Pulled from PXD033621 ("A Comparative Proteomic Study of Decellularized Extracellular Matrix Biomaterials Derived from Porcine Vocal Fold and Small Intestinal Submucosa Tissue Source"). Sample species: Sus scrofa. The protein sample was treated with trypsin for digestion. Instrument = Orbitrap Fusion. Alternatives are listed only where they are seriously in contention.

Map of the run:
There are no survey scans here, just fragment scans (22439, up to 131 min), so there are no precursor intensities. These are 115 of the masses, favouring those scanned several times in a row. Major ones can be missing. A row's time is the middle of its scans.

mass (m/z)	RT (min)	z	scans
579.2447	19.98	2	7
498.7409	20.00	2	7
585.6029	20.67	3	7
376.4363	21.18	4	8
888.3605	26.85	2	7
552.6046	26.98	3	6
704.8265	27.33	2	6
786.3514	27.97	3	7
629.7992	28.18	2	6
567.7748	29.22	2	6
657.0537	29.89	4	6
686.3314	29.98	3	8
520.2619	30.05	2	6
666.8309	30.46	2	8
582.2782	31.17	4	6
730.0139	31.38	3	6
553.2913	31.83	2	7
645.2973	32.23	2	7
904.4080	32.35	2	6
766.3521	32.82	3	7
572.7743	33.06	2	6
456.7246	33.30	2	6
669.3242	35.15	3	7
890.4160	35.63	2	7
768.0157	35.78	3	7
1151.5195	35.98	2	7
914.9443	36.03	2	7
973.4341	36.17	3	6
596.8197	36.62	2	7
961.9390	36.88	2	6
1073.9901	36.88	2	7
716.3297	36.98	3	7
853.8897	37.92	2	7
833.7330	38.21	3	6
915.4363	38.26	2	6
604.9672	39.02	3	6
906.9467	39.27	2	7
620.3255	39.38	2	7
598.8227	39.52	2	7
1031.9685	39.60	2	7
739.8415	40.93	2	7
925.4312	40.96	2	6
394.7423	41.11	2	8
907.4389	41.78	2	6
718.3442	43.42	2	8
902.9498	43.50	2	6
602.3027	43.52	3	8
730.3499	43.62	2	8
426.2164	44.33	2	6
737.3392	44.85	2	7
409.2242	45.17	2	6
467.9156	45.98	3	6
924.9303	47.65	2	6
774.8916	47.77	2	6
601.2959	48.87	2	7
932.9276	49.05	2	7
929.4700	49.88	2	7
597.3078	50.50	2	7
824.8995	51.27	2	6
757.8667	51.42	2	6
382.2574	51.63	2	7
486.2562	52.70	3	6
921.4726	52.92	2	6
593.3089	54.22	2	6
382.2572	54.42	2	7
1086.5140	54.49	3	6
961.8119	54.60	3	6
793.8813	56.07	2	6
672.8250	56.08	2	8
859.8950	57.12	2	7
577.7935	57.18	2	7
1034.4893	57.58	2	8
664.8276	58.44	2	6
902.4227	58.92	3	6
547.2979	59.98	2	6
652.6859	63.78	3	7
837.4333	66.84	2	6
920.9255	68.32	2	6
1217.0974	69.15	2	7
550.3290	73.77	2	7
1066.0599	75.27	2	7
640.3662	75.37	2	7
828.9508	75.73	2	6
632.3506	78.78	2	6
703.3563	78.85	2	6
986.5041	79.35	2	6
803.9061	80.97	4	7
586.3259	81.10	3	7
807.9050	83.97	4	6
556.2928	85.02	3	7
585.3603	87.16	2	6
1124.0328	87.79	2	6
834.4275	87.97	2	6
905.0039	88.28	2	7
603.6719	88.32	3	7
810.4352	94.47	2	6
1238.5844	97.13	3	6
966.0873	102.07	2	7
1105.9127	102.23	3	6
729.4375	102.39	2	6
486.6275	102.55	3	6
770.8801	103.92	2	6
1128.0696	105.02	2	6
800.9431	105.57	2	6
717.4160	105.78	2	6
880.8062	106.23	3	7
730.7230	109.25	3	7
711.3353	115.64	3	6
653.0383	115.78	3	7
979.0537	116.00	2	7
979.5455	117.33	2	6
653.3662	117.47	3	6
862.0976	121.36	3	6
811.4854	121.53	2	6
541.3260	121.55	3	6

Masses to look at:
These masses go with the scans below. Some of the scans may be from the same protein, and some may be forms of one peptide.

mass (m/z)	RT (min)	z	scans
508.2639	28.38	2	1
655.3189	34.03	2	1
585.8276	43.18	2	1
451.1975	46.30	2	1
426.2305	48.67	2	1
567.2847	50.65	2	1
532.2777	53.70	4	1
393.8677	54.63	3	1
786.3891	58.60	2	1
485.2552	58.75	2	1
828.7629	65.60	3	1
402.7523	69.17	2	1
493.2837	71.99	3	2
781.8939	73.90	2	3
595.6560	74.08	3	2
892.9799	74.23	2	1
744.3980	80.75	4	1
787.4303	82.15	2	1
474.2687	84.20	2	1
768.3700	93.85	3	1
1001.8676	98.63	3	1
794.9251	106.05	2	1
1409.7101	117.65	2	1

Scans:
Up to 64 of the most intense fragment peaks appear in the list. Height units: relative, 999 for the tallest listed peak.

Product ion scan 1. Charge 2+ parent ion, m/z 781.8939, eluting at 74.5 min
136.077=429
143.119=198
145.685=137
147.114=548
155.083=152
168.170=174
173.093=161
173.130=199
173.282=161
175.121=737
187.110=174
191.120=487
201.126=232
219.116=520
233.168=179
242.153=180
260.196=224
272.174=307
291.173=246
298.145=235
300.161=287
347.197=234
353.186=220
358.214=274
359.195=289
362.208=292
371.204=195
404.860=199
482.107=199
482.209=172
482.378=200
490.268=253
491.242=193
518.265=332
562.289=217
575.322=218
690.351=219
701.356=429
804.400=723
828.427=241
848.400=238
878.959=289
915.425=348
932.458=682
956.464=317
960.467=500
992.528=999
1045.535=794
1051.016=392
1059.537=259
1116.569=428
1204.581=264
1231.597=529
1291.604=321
Best match: AFLDALQNQAEASGK, 99%
Annotated peaks: 1045.535: y10; 804.400: y8; 932.458: y9; 147.114: y1; 1231.597: y12; 219.116: b2; 191.120: a2; 1116.569: y11; 915.425: y9-NH3; 518.265: b5; 362.208: y4; 490.268: a5; 291.173: y3; 690.351: y7; 562.289: y6; 491.242: y5; 187.110: y2-NH3

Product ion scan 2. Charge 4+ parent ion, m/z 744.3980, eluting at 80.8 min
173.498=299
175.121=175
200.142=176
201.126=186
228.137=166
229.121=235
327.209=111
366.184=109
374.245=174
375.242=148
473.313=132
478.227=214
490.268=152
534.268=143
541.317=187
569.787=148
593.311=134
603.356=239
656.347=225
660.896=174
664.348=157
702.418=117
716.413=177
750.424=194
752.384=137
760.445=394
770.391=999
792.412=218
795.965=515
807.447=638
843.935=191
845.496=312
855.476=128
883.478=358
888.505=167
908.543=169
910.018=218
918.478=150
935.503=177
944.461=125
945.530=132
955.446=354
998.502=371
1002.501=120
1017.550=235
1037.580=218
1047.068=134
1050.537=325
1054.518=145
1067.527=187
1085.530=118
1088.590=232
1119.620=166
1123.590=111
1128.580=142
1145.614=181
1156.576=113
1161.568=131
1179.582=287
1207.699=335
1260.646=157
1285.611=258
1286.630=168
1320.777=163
Best match: RLEAADGGLDSAEVAAQLGLEHQAVVGAVK, 99%
Annotated peaks: 770.391: b8; 795.965: y16^2; 760.445: y15^2; 998.502: b10; 883.478: b9; 1207.699: y12; 845.496: y17^2; 1285.611: b13; 229.121: int LD; 656.347: b6; 1037.580: y10; 910.018: y18^2; 541.317: b5; 1067.527: b11-H2O; 201.126: int LD-CO; 716.413: y14-NH3^2; 374.245: y4; 660.896: y13^2; 908.543: y9; 228.137: int GGL; 1320.777: y13; 569.787: b12-H2O^2; 534.268: b11-H2O^2; 1128.580: a12; 752.384: b8-H2O; 473.313: y5; 945.530: y19^2; 855.476: a9; 1085.530: b11; 1156.576: b12; 327.209: int AVVG

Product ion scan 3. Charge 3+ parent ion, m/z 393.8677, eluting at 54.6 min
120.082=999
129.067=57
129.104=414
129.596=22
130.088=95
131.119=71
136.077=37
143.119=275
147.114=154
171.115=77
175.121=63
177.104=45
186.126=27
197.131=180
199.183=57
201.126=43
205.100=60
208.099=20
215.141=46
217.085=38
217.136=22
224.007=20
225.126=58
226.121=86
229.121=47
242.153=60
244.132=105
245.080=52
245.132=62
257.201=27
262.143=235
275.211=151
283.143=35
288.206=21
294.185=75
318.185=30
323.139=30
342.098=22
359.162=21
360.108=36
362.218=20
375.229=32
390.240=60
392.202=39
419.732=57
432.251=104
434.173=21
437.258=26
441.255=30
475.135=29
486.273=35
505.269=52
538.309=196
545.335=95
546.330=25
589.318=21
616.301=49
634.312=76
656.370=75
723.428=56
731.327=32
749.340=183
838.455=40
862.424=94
Best match: FGLLDEDDKK, 99%
Annotated peaks: 120.082: imm. F; 129.104: y1-H2O; 143.119: int GL-CO; 749.340: y6; 147.114: y1; 275.211: y2; 244.132: y4-H2O^2; 130.088: y1-NH3; 862.424: y7; 171.115: int GL; 634.312: y5; 390.240: y3; 205.100: b2; 245.080: int DE; 505.269: y4; 616.301: y5-H2O; 229.121: int LD; 177.104: a2; 201.126: int LD-CO; 217.085: int DE-CO; 360.108: int DED; 731.327: y6-H2O; 318.185: b3; 475.135: int DEDD; 257.201: y2-H2O; 129.596: y2-NH3^2; 342.098: int DED-H2O; 359.162: int DDK

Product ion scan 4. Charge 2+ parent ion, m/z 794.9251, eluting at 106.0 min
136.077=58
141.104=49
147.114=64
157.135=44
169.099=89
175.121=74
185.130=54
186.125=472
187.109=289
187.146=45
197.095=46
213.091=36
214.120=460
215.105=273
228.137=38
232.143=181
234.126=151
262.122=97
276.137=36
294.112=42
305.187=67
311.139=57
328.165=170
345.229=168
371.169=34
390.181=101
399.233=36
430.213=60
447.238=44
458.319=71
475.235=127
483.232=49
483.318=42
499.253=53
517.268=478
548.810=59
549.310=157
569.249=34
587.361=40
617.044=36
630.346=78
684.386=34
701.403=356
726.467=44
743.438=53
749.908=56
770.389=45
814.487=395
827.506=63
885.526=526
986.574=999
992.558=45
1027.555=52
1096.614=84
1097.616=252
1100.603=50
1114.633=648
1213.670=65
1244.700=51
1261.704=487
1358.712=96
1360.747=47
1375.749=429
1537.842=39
Best match: NVNFQTAINEILGR, 99%
Annotated peaks: 986.574: y9; 1114.633: y10; 885.526: y8; 1261.704: y11; 186.125: a2; 214.120: b2; 1375.749: y12; 814.487: y7; 701.403: y6; 1097.616: y10-NH3; 232.143: y2; 328.165: b3; 345.229: y3; 549.310: y10-NH3^2; 234.126: int NF-CO; 475.235: b4; 390.181: int NFQ; 262.122: int NF; 1358.712: y12-NH3; 1096.614: y10-H2O; 175.121: y1; 458.319: y4; 548.810: y10-H2O^2; 311.139: b3-NH3; 185.130: int AI; 197.095: b2-NH3; 157.135: int AI-CO; 447.238: a4; 587.361: y5; 228.137: int IN; 276.137: int FQ; 399.233: y7-NH3^2

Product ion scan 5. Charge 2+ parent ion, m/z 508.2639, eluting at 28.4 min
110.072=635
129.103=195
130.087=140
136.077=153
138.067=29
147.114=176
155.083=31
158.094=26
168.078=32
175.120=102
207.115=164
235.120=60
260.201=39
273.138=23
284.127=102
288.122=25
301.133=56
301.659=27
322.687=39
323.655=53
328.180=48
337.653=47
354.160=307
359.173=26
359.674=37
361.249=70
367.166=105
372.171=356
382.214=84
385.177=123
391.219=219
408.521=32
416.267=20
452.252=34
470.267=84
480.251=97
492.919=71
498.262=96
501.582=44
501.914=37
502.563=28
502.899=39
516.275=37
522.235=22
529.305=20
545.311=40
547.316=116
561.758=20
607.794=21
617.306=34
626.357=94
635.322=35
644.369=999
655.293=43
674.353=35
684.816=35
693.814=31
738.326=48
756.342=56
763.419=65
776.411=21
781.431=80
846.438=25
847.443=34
Best match: AYHPGETLK, 99%
Annotated peaks: 644.369: y6; 110.072: imm. H; 372.171: b3; 354.160: b3-H2O; 391.219: y7^2; 129.103: y1-H2O; 147.114: y1; 207.115: a2; 136.077: imm. Y; 130.087: y1-NH3; 385.177: int PGET; 547.316: y5; 284.127: int PGE; 498.262: int PGETL; 626.357: y6-H2O; 382.214: y7-H2O^2; 781.431: y7; 361.249: y3; 763.419: y7-H2O; 235.120: int HP; 756.342: b7; 301.133: int YH; 738.326: b7-H2O; 655.293: b6; 322.687: y6^2; 260.201: y2; 155.083: int PG; 288.122: int GET; 273.138: int YH-CO; 529.305: y5-H2O

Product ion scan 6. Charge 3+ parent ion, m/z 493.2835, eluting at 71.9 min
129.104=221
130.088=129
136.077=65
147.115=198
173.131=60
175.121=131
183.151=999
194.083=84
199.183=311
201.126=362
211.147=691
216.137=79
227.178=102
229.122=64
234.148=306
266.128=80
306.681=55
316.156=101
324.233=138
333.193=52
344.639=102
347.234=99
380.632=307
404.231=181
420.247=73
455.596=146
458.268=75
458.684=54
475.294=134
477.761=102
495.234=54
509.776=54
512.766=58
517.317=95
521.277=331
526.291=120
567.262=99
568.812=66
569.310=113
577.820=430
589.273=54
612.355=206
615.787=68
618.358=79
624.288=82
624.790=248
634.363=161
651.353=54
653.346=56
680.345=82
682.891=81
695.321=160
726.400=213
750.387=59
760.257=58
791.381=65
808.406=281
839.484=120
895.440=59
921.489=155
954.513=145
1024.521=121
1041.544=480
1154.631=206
Best match: IPLLSDLNHQISK, 99%
Annotated peaks: 183.151: a2; 211.147: b2; 1041.544: y9; 577.820: y10^2; 201.126: int LS; 521.277: y9^2; 199.183: int LL-CO; 234.148: y2; 129.104: y1-H2O; 726.400: y6; 612.355: y5; 1154.631: y10; 147.115: y1; 634.363: y11^2; 455.596: y12^3; 954.513: y8; 324.233: b3; 475.294: y4; 130.088: y1-NH3; 1024.521: y9-NH3; 526.291: int PLLSD; 839.484: y7; 569.310: y10-NH3^2; 477.761: y8^2; 227.178: int LL; 316.156: int LSD; 347.234: y3; 682.891: y12^2; 266.128: int HQ; 216.137: y2-H2O; 458.268: y4-NH3; 420.247: y7^2; 568.812: y10-H2O^2; 229.122: int DL; 173.131: int LS-CO; 512.766: y9-NH3^2; 306.681: y5^2

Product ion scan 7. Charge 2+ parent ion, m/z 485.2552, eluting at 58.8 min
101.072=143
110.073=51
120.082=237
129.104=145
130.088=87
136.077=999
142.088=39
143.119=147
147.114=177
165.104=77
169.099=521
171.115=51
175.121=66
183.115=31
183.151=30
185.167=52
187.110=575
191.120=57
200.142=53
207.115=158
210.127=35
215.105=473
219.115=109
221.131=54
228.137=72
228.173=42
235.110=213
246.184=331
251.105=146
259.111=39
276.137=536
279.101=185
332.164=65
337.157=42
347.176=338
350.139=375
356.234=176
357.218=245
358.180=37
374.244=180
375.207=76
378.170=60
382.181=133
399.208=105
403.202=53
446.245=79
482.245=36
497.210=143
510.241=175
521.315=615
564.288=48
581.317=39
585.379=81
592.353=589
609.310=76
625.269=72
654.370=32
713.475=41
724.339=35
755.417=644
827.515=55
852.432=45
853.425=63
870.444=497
Best match: VDYAFQVK, 99%
Annotated peaks: 136.077: imm. Y; 755.417: y6; 521.315: y4; 592.353: y5; 187.110: a2; 276.137: int FQ; 870.444: y7; 215.105: b2; 350.139: int DYA; 347.176: int AFQ; 246.184: y2; 357.218: y3-NH3; 120.082: imm. F; 235.110: int YA; 279.101: int DY; 374.244: y3; 147.114: y1; 356.234: y3-H2O; 510.241: int YAFQ; 207.115: int YA-CO; 251.105: int DY-CO; 129.104: y1-H2O; 101.072: imm. Q; 497.210: int DYAF; 382.181: int YAF; 219.115: int AF; 130.088: y1-NH3; 446.245: int AFQV; 375.207: int FQV; 228.137: int QV; 853.425: y7-NH3; 378.170: b3; 191.120: int AF-CO; 200.142: int QV-CO; 852.432: y7-H2O; 228.173: y2-H2O; 724.339: b6

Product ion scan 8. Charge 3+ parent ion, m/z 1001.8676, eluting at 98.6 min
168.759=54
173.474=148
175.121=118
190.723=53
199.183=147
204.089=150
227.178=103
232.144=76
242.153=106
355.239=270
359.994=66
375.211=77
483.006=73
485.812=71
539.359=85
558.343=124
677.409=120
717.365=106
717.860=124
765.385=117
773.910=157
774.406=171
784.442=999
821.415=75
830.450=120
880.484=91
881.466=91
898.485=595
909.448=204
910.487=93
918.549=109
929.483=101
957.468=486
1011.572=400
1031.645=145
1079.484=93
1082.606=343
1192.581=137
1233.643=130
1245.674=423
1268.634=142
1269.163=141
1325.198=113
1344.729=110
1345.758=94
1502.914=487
Best match: ILQIANEGAIHQEELVYALNPENVLGR, 99%
Annotated peaks: 784.442: y7; 898.485: y8; 1245.674: y11; 1011.572: y9; 1082.606: y10; 355.239: b3; 774.406: b14^2 M+1; 773.910: b14^2; 199.183: a2; 558.343: y5; 830.450: b15^2; 175.121: y1; 765.385: b14-NH3^2; 1325.198: y24^2; 242.153: int LQ; 227.178: b2; 881.466: y8-NH3; 539.359: b5; 232.144: y2

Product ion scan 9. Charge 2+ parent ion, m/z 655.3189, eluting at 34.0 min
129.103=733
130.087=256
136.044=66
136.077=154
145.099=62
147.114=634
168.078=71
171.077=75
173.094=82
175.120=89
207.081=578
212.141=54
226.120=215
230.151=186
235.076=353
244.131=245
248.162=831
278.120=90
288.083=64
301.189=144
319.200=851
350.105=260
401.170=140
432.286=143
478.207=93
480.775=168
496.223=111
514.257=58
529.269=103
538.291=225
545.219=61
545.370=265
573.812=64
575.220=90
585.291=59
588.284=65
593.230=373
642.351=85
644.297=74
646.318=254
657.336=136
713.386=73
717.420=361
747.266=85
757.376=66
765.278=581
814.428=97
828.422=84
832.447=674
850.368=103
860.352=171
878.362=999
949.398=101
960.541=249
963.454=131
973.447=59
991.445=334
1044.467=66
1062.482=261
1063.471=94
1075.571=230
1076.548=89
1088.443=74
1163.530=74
Best match: M(diox)ADKDGDLIATK, 85%; else something else, 15%
Annotated peaks: 878.362: b8; 319.200: y3; 248.162: y2; 129.103: y1-H2O; 832.447: y8; 147.114: y1; 765.278: b7; 207.081: a2; 593.230: b5; 717.420: y7; 235.076: b2; 991.445: b9; 545.370: y5; 1062.482: b10; 350.105: b3; 130.087: y1-NH3; 646.318: precursor-H2O^2; 960.541: y9; 244.131: int DK; 1075.571: y10; 538.291: y10^2; 230.151: y2-H2O; 860.352: b8-H2O; 480.775: y9^2; 301.189: y3-H2O; 432.286: y4; 401.170: int DGDL; 963.454: a9; 496.223: b9^2; 850.368: a8; 814.428: y8-H2O; 575.220: b5-H2O; 747.266: b7-H2O; 173.094: int AT; 1163.530: b11; 136.044: a1; 1044.467: b10-H2O; 573.812: y11^2; 288.083: int DGD; 145.099: int AT-CO

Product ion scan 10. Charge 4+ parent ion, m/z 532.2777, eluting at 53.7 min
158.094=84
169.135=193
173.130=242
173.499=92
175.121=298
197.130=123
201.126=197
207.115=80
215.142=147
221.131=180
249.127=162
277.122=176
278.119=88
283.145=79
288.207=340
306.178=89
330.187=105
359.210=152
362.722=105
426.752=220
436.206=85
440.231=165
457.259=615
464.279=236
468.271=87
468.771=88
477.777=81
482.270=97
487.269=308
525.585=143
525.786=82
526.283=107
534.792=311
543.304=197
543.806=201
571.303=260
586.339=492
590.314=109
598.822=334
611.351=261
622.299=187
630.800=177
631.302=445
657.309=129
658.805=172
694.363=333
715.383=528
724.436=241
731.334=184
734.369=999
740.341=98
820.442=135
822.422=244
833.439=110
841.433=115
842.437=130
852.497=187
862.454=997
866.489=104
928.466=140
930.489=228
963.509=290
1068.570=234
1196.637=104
Best match: RGHIFLQTDQPVYNPGQR, 99%
Annotated peaks: 734.369: y6; 457.259: y4; 598.822: b10^2; 534.792: b9^2; 175.121: y1; 611.351: b5; 571.303: y5; 724.436: b6; 464.279: b4; 1068.570: b9; 930.489: y8; 426.752: b7^2; 852.497: b7; 440.231: y4-NH3; 833.439: y7; 526.283: b9-H2O^2 M+1; 362.722: b6^2; 1196.637: b10; 306.178: b5^2; 468.771: b8-H2O^2 M+1; 468.271: b8-H2O^2; 158.094: y1-NH3; 525.786: b9-H2O^2; 283.145: int PGQ

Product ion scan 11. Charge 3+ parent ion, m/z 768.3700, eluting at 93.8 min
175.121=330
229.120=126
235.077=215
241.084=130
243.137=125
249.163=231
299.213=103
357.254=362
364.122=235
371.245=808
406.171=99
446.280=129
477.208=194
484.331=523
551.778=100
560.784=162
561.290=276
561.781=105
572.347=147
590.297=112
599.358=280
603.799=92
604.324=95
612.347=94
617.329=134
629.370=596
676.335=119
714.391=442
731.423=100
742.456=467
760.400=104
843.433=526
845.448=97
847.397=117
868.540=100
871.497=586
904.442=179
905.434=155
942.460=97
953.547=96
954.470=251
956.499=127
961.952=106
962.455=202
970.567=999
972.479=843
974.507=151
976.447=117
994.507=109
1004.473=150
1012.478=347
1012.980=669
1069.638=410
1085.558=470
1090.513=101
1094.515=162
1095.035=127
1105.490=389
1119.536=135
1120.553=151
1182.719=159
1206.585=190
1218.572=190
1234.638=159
Best match: AM(diox)ELLQEEELIEEDDIPVR, 90%
Annotated peaks: 972.479: y8; 371.245: y3; 843.433: y7; 484.331: y4; 1085.558: y9; 714.391: y6; 1105.490: b9; 175.121: y1; 599.358: y5; 954.470: y8-H2O; 364.122: b3; 235.077: b2; 477.208: b4; 1218.572: b10; 847.397: b7; 976.447: b8; 590.297: b5; 406.171: int M(diox)EL

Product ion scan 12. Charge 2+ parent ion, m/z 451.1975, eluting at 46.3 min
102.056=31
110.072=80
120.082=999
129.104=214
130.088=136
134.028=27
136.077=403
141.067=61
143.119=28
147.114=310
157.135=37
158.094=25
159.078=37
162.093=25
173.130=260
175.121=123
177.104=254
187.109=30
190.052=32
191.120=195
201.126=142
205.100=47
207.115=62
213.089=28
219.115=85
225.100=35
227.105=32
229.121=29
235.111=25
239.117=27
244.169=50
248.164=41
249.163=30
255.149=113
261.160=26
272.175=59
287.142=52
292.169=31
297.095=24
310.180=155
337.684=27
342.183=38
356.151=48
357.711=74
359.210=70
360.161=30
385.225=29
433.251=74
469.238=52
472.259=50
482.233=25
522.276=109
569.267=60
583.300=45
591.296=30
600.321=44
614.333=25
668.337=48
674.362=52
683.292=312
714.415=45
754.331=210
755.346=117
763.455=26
Best match: FAC(cm)YSPR, 99%
Annotated peaks: 120.082: imm. F; 136.077: imm. Y; 683.292: y5; 754.331: y6; 191.120: a2; 175.121: y1; 255.149: y2-NH3; 522.276: y4; 219.115: b2; 359.210: y3; 272.175: y2; 342.183: y3-NH3; 158.094: y1-NH3

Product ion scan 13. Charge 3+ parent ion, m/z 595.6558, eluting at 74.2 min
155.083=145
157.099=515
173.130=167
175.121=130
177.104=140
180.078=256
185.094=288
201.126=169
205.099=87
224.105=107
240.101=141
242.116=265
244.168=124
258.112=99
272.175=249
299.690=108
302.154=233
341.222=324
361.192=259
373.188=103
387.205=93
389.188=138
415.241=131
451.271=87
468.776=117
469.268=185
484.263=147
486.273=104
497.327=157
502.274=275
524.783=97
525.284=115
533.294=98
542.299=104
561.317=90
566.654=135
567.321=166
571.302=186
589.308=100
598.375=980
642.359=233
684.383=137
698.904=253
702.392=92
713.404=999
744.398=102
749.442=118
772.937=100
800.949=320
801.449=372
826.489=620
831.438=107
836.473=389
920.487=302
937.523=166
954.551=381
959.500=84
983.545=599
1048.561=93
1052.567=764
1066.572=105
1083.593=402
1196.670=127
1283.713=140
Best match: SPGFLSIEQLDTRPPK, 99%
Annotated peaks: 713.404: y6; 598.375: y5; 826.489: y7; 157.099: a2; 1083.593: y9; 954.551: y8; 801.449: y14^2 M+1; 341.222: y3; 800.949: y14^2; 185.094: b2; 502.274: b5; 242.116: b3; 361.192: a4; 698.904: y12^2; 642.359: y11^2; 302.154: int PGF; 571.302: b6-H2O; 469.268: y8-NH3^2; 201.126: int LS; 173.130: int LS-CO; 937.523: y8-NH3; 497.327: y4; 484.263: b5-H2O; 155.083: int PG; 240.101: int EQ-H2O; 1283.713: y11; 177.104: int GF-CO; 389.188: b4; 684.383: b7-H2O; 566.654: y15^3; 415.241: int PGFL; 1196.670: y10; 244.168: y2; 468.776: y8-H2O^2; 299.690: y5^2; 224.105: b3-H2O; 831.438: b8; 1066.572: y9-NH3; 542.299: y9^2; 486.273: int LDTR; 373.188: int DTR; 589.308: b6; 258.112: int EQ; 533.294: y9-H2O^2; 702.392: b7; 205.099: int GF; 959.500: b9

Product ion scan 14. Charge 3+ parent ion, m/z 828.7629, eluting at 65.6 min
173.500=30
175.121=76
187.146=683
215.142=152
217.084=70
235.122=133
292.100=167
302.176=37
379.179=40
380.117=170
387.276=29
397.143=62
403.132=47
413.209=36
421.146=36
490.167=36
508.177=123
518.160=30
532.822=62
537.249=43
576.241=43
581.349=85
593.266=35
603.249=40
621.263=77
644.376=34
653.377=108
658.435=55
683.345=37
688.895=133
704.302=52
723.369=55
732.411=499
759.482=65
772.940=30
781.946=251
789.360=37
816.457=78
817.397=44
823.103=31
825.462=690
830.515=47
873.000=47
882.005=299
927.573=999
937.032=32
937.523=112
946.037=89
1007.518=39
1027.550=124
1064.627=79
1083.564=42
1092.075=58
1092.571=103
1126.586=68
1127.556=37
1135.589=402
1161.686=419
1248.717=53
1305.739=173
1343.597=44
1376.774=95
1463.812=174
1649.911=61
Best match: TISEM(diox)QLSVSAGSPHPATGTIIVR, 90%
Annotated peaks: 927.573: y9; 825.462: y17^2; 187.146: a2; 732.411: y15^2; 1161.686: y11; 1135.589: y22^2; 882.005: y18^2; 781.946: y16^2; 1463.812: y15; 1305.739: y13; 380.117: int SEM(diox); 292.100: int M(diox)Q; 215.142: b2; 688.895: y14^2; 235.122: int PH; 1027.550: y20^2; 508.177: int SEM(diox)Q; 937.523: y19-NH3^2; 653.377: y13^2; 1092.571: y21^2 M+1; 1376.774: y14; 946.037: y19^2; 581.349: y11^2; 1064.627: y10; 816.457: y17-H2O^2; 175.121: y1; 217.084: int SE; 1126.586: y22-H2O^2; 759.482: y7; 532.822: y10^2; 1649.911: y17; 1092.075: y21^2; 658.435: y6; 1248.717: y12; 704.302: b6-H2O; 830.515: y8; 873.000: y18-H2O^2; 403.132: int EM(diox)Q-H2O; 576.241: b5-H2O; 1083.564: y21-NH3^2; 379.179: int GSPH; 302.176: b3; 421.146: int EM(diox)Q; 413.209: b4-H2O; 644.376: y13-H2O^2; 937.032: y19-H2O^2; 823.103: precursor-NH3^3; 772.940: y16-H2O^2; 387.276: y3

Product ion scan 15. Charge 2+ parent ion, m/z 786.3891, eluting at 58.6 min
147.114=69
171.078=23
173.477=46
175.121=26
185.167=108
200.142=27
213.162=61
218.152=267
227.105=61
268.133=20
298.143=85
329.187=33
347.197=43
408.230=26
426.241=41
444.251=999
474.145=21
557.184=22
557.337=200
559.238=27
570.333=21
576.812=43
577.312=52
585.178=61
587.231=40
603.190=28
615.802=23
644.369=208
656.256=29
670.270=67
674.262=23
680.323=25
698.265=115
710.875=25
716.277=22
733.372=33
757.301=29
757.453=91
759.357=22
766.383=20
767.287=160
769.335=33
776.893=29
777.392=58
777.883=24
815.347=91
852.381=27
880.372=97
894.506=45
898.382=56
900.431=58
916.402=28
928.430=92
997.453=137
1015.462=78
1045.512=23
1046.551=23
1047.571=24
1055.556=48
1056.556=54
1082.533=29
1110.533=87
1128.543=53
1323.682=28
Best match: LVEGQC(triox)HISLPEAK, 90%
Annotated peaks: 444.251: y4; 218.152: y2; 644.369: y6; 557.337: y5; 997.453: b9-H2O; 185.167: a2; 928.430: b8; 757.453: y7; 815.347: b7; 1110.533: b10-H2O; 298.143: int PEA; 1015.462: b9; 147.114: y1; 227.105: int PE; 213.162: b2; 777.392: precursor-H2O^2; 900.431: a8; 1128.543: b10; 347.197: y3; 426.241: y4-H2O; 329.187: y3-H2O; 200.142: y2-H2O; 680.323: y12^2; 777.883: precursor-NH3^2; 1045.512: y9; 615.802: y11^2; 474.145: int GQC(triox)H

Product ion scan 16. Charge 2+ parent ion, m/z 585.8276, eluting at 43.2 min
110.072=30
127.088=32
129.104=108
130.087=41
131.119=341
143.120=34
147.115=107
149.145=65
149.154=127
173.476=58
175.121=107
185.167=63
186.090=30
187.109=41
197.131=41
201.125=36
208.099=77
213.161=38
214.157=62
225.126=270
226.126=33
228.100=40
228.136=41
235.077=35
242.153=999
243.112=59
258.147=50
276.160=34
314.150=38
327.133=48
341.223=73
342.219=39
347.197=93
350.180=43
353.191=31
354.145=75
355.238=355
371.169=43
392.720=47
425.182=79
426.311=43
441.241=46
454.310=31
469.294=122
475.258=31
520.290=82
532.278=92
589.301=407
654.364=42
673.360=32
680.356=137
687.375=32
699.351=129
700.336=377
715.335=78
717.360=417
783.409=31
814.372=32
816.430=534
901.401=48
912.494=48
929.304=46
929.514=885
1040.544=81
Best match: LQLVQGGQAEK, 99%
Annotated peaks: 242.153: b2; 929.514: y9; 816.430: y8; 717.360: y7; 589.301: y6; 700.336: y7-NH3; 355.238: b3; 225.126: b2-NH3; 699.351: y7-H2O; 129.104: y1-H2O; 147.115: y1; 347.197: y3; 532.278: y5; 520.290: y10-H2O^2; 1040.544: y10-NH3; 341.223: int QLV; 185.167: int LV-CO; 214.157: a2; 243.112: int QGG; 258.147: y2-H2O; 912.494: y9-NH3; 350.180: y7-H2O^2; 426.311: a4; 371.169: int QGGQ; 130.087: y1-NH3; 228.136: int VQ; 213.161: int LV; 314.150: int GGQA; 276.160: y2; 454.310: b4; 475.258: y4; 186.090: int QG

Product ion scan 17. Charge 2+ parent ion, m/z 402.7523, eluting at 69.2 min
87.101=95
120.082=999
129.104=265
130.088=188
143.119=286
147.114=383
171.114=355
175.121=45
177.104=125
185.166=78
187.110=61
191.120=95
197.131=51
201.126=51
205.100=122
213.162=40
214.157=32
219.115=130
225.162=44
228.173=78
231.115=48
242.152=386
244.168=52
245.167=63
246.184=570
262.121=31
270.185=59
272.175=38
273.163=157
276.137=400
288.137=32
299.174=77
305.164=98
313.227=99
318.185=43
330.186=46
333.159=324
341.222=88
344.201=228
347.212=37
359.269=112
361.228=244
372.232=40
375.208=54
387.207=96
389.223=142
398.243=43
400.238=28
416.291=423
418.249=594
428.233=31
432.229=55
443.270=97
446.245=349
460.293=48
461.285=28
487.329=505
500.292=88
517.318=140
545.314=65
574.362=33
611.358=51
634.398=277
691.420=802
Best match: LGFAGLVK, 99%
Annotated peaks: 120.082: imm. F; 691.420: y7; 418.249: a5; 246.184: y2; 487.329: y5; 416.291: y4; 276.137: int GFA; 242.152: int AGL; 147.114: y1; 171.114: b2; 446.245: b5; 333.159: int GFAG; 143.119: a2; 634.398: y6; 129.104: y1-H2O; 361.228: a4; 130.088: y1-NH3; 389.223: b4; 219.115: int FA; 177.104: int GF-CO; 205.100: int GF; 359.269: y3; 191.120: int FA-CO; 341.222: int AGLV; 228.173: y2-H2O; 185.166: int LV-CO; 270.185: int GLV; 244.168: y5^2; 318.185: b3; 213.162: int LV; 428.233: b5-H2O

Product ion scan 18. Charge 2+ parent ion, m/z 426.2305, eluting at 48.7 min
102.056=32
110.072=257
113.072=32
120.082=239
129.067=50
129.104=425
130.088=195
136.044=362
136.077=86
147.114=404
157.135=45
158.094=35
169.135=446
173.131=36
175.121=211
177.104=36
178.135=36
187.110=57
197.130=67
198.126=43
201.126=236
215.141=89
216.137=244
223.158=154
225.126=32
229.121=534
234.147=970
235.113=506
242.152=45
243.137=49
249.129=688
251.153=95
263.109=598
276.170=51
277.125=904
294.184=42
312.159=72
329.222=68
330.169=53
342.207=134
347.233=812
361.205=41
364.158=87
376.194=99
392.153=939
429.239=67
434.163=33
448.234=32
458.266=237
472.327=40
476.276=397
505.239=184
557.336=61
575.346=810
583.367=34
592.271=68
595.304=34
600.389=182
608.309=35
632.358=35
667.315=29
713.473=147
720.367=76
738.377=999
Best match: LM(diox)VELSK, 90%
Annotated peaks: 738.377: y6; 234.147: y2; 392.153: int M(diox)VE; 277.125: b2; 347.233: y3; 575.346: y5; 249.129: a2; 263.109: int M(diox)V; 229.121: int VE; 235.113: int M(diox)V-CO; 129.104: y1-H2O; 147.114: y1; 476.276: y4; 216.137: y2-H2O; 458.266: y4-H2O; 201.126: int LS; 130.088: y1-NH3; 505.239: b4; 342.207: int VEL; 376.194: b3; 215.141: int EL-CO; 720.367: y6-H2O; 312.159: int ELS-H2O; 329.222: y3-H2O; 429.239: int VELS; 557.336: y5-H2O; 330.169: int ELS; 243.137: int EL; 173.131: int LS-CO; 102.056: imm. E; 225.126: int EL-H2O

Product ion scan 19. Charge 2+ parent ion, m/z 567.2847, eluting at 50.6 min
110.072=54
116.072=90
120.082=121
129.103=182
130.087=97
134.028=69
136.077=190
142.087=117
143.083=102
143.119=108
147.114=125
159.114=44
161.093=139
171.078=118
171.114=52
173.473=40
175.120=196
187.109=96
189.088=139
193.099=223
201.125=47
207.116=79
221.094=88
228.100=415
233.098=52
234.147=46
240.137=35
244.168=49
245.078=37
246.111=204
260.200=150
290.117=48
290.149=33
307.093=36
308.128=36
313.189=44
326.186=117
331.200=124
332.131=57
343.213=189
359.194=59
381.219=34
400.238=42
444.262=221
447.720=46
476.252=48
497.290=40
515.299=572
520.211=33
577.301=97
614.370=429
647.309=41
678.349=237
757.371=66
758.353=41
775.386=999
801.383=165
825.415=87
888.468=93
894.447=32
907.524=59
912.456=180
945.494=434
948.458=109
Best match: STGLC(cm)VATPAR, 99%
Annotated peaks: 775.386: y7; 515.299: y5; 945.494: y9; 614.370: y6; 228.100: b3-H2O; 444.262: y4; 246.111: b3; 175.120: y1; 343.213: y3; 161.093: a2; 189.088: b2; 331.200: a4; 171.078: b2-H2O; 326.186: y3-NH3; 143.119: int GL-CO; 888.468: y8; 757.371: y7-H2O; 359.194: b4; 332.131: int GLC(cm); 171.114: int GL; 758.353: y7-NH3; 497.290: y5-H2O; 520.211: b5

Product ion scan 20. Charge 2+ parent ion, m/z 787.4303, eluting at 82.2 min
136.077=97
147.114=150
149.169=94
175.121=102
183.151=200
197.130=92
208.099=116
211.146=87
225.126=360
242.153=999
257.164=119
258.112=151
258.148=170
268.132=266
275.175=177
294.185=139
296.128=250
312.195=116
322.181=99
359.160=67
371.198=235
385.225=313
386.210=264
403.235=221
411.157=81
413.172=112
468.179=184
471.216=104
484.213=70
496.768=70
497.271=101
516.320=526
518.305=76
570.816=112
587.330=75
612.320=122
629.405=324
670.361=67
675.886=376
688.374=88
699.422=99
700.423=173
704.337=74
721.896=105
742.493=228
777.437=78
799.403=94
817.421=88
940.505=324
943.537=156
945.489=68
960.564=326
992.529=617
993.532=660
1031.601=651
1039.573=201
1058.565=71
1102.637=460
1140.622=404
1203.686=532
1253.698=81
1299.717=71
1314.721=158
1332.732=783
Best match: LQETAAW(diox)LLLQQK, 90%
Annotated peaks: 242.153: b2; 1332.732: y11; 1031.601: y8; 1203.686: y10; 516.320: y4; 1102.637: y9; 225.126: b2-NH3; 960.564: y7; 629.405: y5; 385.225: y3-H2O; 386.210: y3-NH3; 371.198: b3; 742.493: y6; 403.235: y3; 275.175: y2; 258.148: y2-NH3; 1314.721: y11-H2O; 943.537: y7-NH3; 258.112: int QE; 147.114: y1; 257.164: y2-H2O; 721.896: y12-H2O^2; 1058.565: b9; 1299.717: b11; 359.160: int QET

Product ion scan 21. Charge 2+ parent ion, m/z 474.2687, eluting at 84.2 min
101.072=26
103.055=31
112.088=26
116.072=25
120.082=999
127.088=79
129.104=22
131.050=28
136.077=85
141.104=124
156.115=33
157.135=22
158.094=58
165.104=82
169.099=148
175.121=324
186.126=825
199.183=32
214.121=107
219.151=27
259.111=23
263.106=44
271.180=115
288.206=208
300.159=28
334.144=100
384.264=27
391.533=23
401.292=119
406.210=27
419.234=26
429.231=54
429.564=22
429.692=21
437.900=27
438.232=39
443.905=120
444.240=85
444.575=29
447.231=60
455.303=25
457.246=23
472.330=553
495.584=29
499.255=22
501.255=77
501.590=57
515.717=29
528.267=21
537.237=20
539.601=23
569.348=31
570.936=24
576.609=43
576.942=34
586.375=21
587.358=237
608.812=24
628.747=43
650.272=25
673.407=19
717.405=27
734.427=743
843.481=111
Best match: NVFDALIR, 99%
Annotated peaks: 120.082: imm. F; 186.126: a2; 734.427: y6; 472.330: y4; 175.121: y1; 587.358: y5; 288.206: y2; 401.292: y3; 271.180: y2-NH3; 214.121: b2; 334.144: int FDA; 447.231: int FDAL; 158.094: y1-NH3; 263.106: int FD; 569.348: y5-H2O; 300.159: int DAL; 717.405: y6-NH3; 384.264: y3-NH3; 112.088: imm. R-NH3; 455.303: y4-NH3

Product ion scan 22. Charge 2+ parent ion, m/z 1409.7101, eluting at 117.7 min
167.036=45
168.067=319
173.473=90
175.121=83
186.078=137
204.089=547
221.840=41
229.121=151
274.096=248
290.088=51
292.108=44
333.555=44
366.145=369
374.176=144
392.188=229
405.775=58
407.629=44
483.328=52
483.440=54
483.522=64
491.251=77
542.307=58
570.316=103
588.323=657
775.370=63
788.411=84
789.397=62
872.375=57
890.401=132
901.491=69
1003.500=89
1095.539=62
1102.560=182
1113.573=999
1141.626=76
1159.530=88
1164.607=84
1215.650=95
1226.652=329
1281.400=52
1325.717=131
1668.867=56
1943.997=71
Best match: EVYVPSSIFQDDLVIPDIAEPGTWK, 90%
Annotated peaks: 1113.573: y10; 588.323: y5; 1226.652: y11; 392.188: b3; 229.121: b2; 374.176: b3-H2O; 1325.717: y12; 570.316: y5-H2O; 788.411: y7; 1164.607: y21^2; 491.251: b4; 1943.997: y17; 901.491: y8; 1668.867: y15

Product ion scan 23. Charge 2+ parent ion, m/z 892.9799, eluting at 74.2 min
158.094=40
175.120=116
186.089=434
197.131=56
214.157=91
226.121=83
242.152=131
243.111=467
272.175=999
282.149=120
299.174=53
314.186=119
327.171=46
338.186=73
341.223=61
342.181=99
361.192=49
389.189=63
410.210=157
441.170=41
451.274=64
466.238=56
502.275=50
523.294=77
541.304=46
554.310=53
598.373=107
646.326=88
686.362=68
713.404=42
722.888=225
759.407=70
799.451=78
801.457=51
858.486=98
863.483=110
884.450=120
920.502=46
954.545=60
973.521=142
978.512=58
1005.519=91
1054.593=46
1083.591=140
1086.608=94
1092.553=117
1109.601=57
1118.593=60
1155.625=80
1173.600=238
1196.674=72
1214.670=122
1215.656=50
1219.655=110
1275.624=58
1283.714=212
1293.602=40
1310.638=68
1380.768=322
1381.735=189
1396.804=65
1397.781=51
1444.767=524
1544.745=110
Same neutral mass as scan 13, at another charge and at about the same time. Shared peaks include scan 13's b5, y3, y5, y6, y8, y9, y10 and y11.
Best match: SPGFLSIEQLDTRPPK, 99%
Annotated peaks: 1444.767: b13; 722.888: b13^2; 1283.714: y11; 1083.591: y9; 598.373: y5; 1196.674: y10; 1396.804: y12; 389.189: b4; 341.223: y3; 954.545: y8; 502.275: b5; 361.192: a4; 1054.593: b10-H2O; 713.404: y6
Probably co-isolated: NAGVPQTLM(ox)VITSADPR/2 at m/z 893.46, with 175.120: y1; 186.089: b2; 243.111: b3; 272.175: y2; 342.181: b4; 646.326: y6; 759.407: y7; 858.486: y8; 1005.519: y9; 1219.655: y11

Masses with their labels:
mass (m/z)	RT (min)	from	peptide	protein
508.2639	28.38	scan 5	AYHPGETLK	C4a anaphylatoxin (A0A8D1JAI8)
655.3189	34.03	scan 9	M(diox)ADKDGDLIATK	CALU
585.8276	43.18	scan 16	LQLVQGGQAEK	FARSA
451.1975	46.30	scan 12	FAC(cm)YSPR	C4a anaphylatoxin (A0A8D1JAI8)
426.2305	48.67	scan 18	LM(diox)VELSK	T-complex protein 1 subunit epsilon (A0A8D1CTH2)
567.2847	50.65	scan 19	STGLC(cm)VATPAR	C4a anaphylatoxin (A0A8D1JAI8)
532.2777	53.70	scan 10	RGHIFLQTDQPVYNPGQR	C4a anaphylatoxin (A0A8D1JAI8)
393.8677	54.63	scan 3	FGLLDEDDKK	C4a anaphylatoxin (A0A8D1JAI8)
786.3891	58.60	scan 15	LVEGQC(triox)HISLPEAK	C4a anaphylatoxin (A0A8D1JAI8)
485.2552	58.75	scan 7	VDYAFQVK	C4a anaphylatoxin (A0A8D1JAI8)
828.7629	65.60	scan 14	TISEM(diox)QLSVSAGSPHPATGTIIVR	C4a anaphylatoxin (A0A8D1JAI8)
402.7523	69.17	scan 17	LGFAGLVK	T-complex protein 1 subunit epsilon (A0A8D1CTH2)
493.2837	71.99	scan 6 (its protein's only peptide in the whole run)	IPLLSDLNHQISK	PRDX4 (rests on one peptide)
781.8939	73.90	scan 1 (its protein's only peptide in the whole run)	AFLDALQNQAEASGK	Heat shock protein 75 kDa, mitochondrial (A0A4X1VUS4) (rests on one peptide)
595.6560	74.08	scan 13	SPGFLSIEQLDTRPPK	C4a anaphylatoxin (A0A8D1JAI8)
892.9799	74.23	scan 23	SPGFLSIEQLDTRPPK	C4a anaphylatoxin (A0A8D1JAI8)
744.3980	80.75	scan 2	RLEAADGGLDSAEVAAQLGLEHQAVVGAVK	FARSA
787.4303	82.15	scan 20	LQETAAW(diox)LLLQQK	C4a anaphylatoxin (A0A8D1JAI8)
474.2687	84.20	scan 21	NVFDALIR	SLC25A11
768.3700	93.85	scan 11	AM(diox)ELLQEEELIEEDDIPVR	C4a anaphylatoxin (A0A8D1JAI8)
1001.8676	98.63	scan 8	ILQIANEGAIHQEELVYALNPENVLGR	C4a anaphylatoxin (A0A8D1JAI8) (or a close relative)
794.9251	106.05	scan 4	NVNFQTAINEILGR	C4a anaphylatoxin (A0A8D1JAI8)
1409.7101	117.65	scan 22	EVYVPSSIFQDDLVIPDIAEPGTWK	C4a anaphylatoxin (A0A8D1JAI8)

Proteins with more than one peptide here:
- Scans 2 and 16: 2 peptides of Phenylalanine--tRNA ligase alpha subunit (FARSA, A0A8D1XVD5). These scans cover residues 13-42 and 140-150 of its 544 residues.
- Scans 3, 4, 5, 7, 8, 10, 11, 12, 13, 14, 15, 19, 20, 22 and 23: 14 peptides of C4a anaphylatoxin (A0A8D1JAI8). These scans cover residues 138-155, 190-214, 284-293, 305-318, 439-462, 468-483, 579-587, 679-692, 755-773, 814-824, 928-954, 1098-1110 and 1663-1677 of its 1791 residues. 1 of the peptides could also come from a close relative.
- Scans 17 and 18: 2 peptides of T-complex protein 1 subunit epsilon (A0A8D1CTH2). These scans cover residues 90-96 and 378-385 of its 566 residues.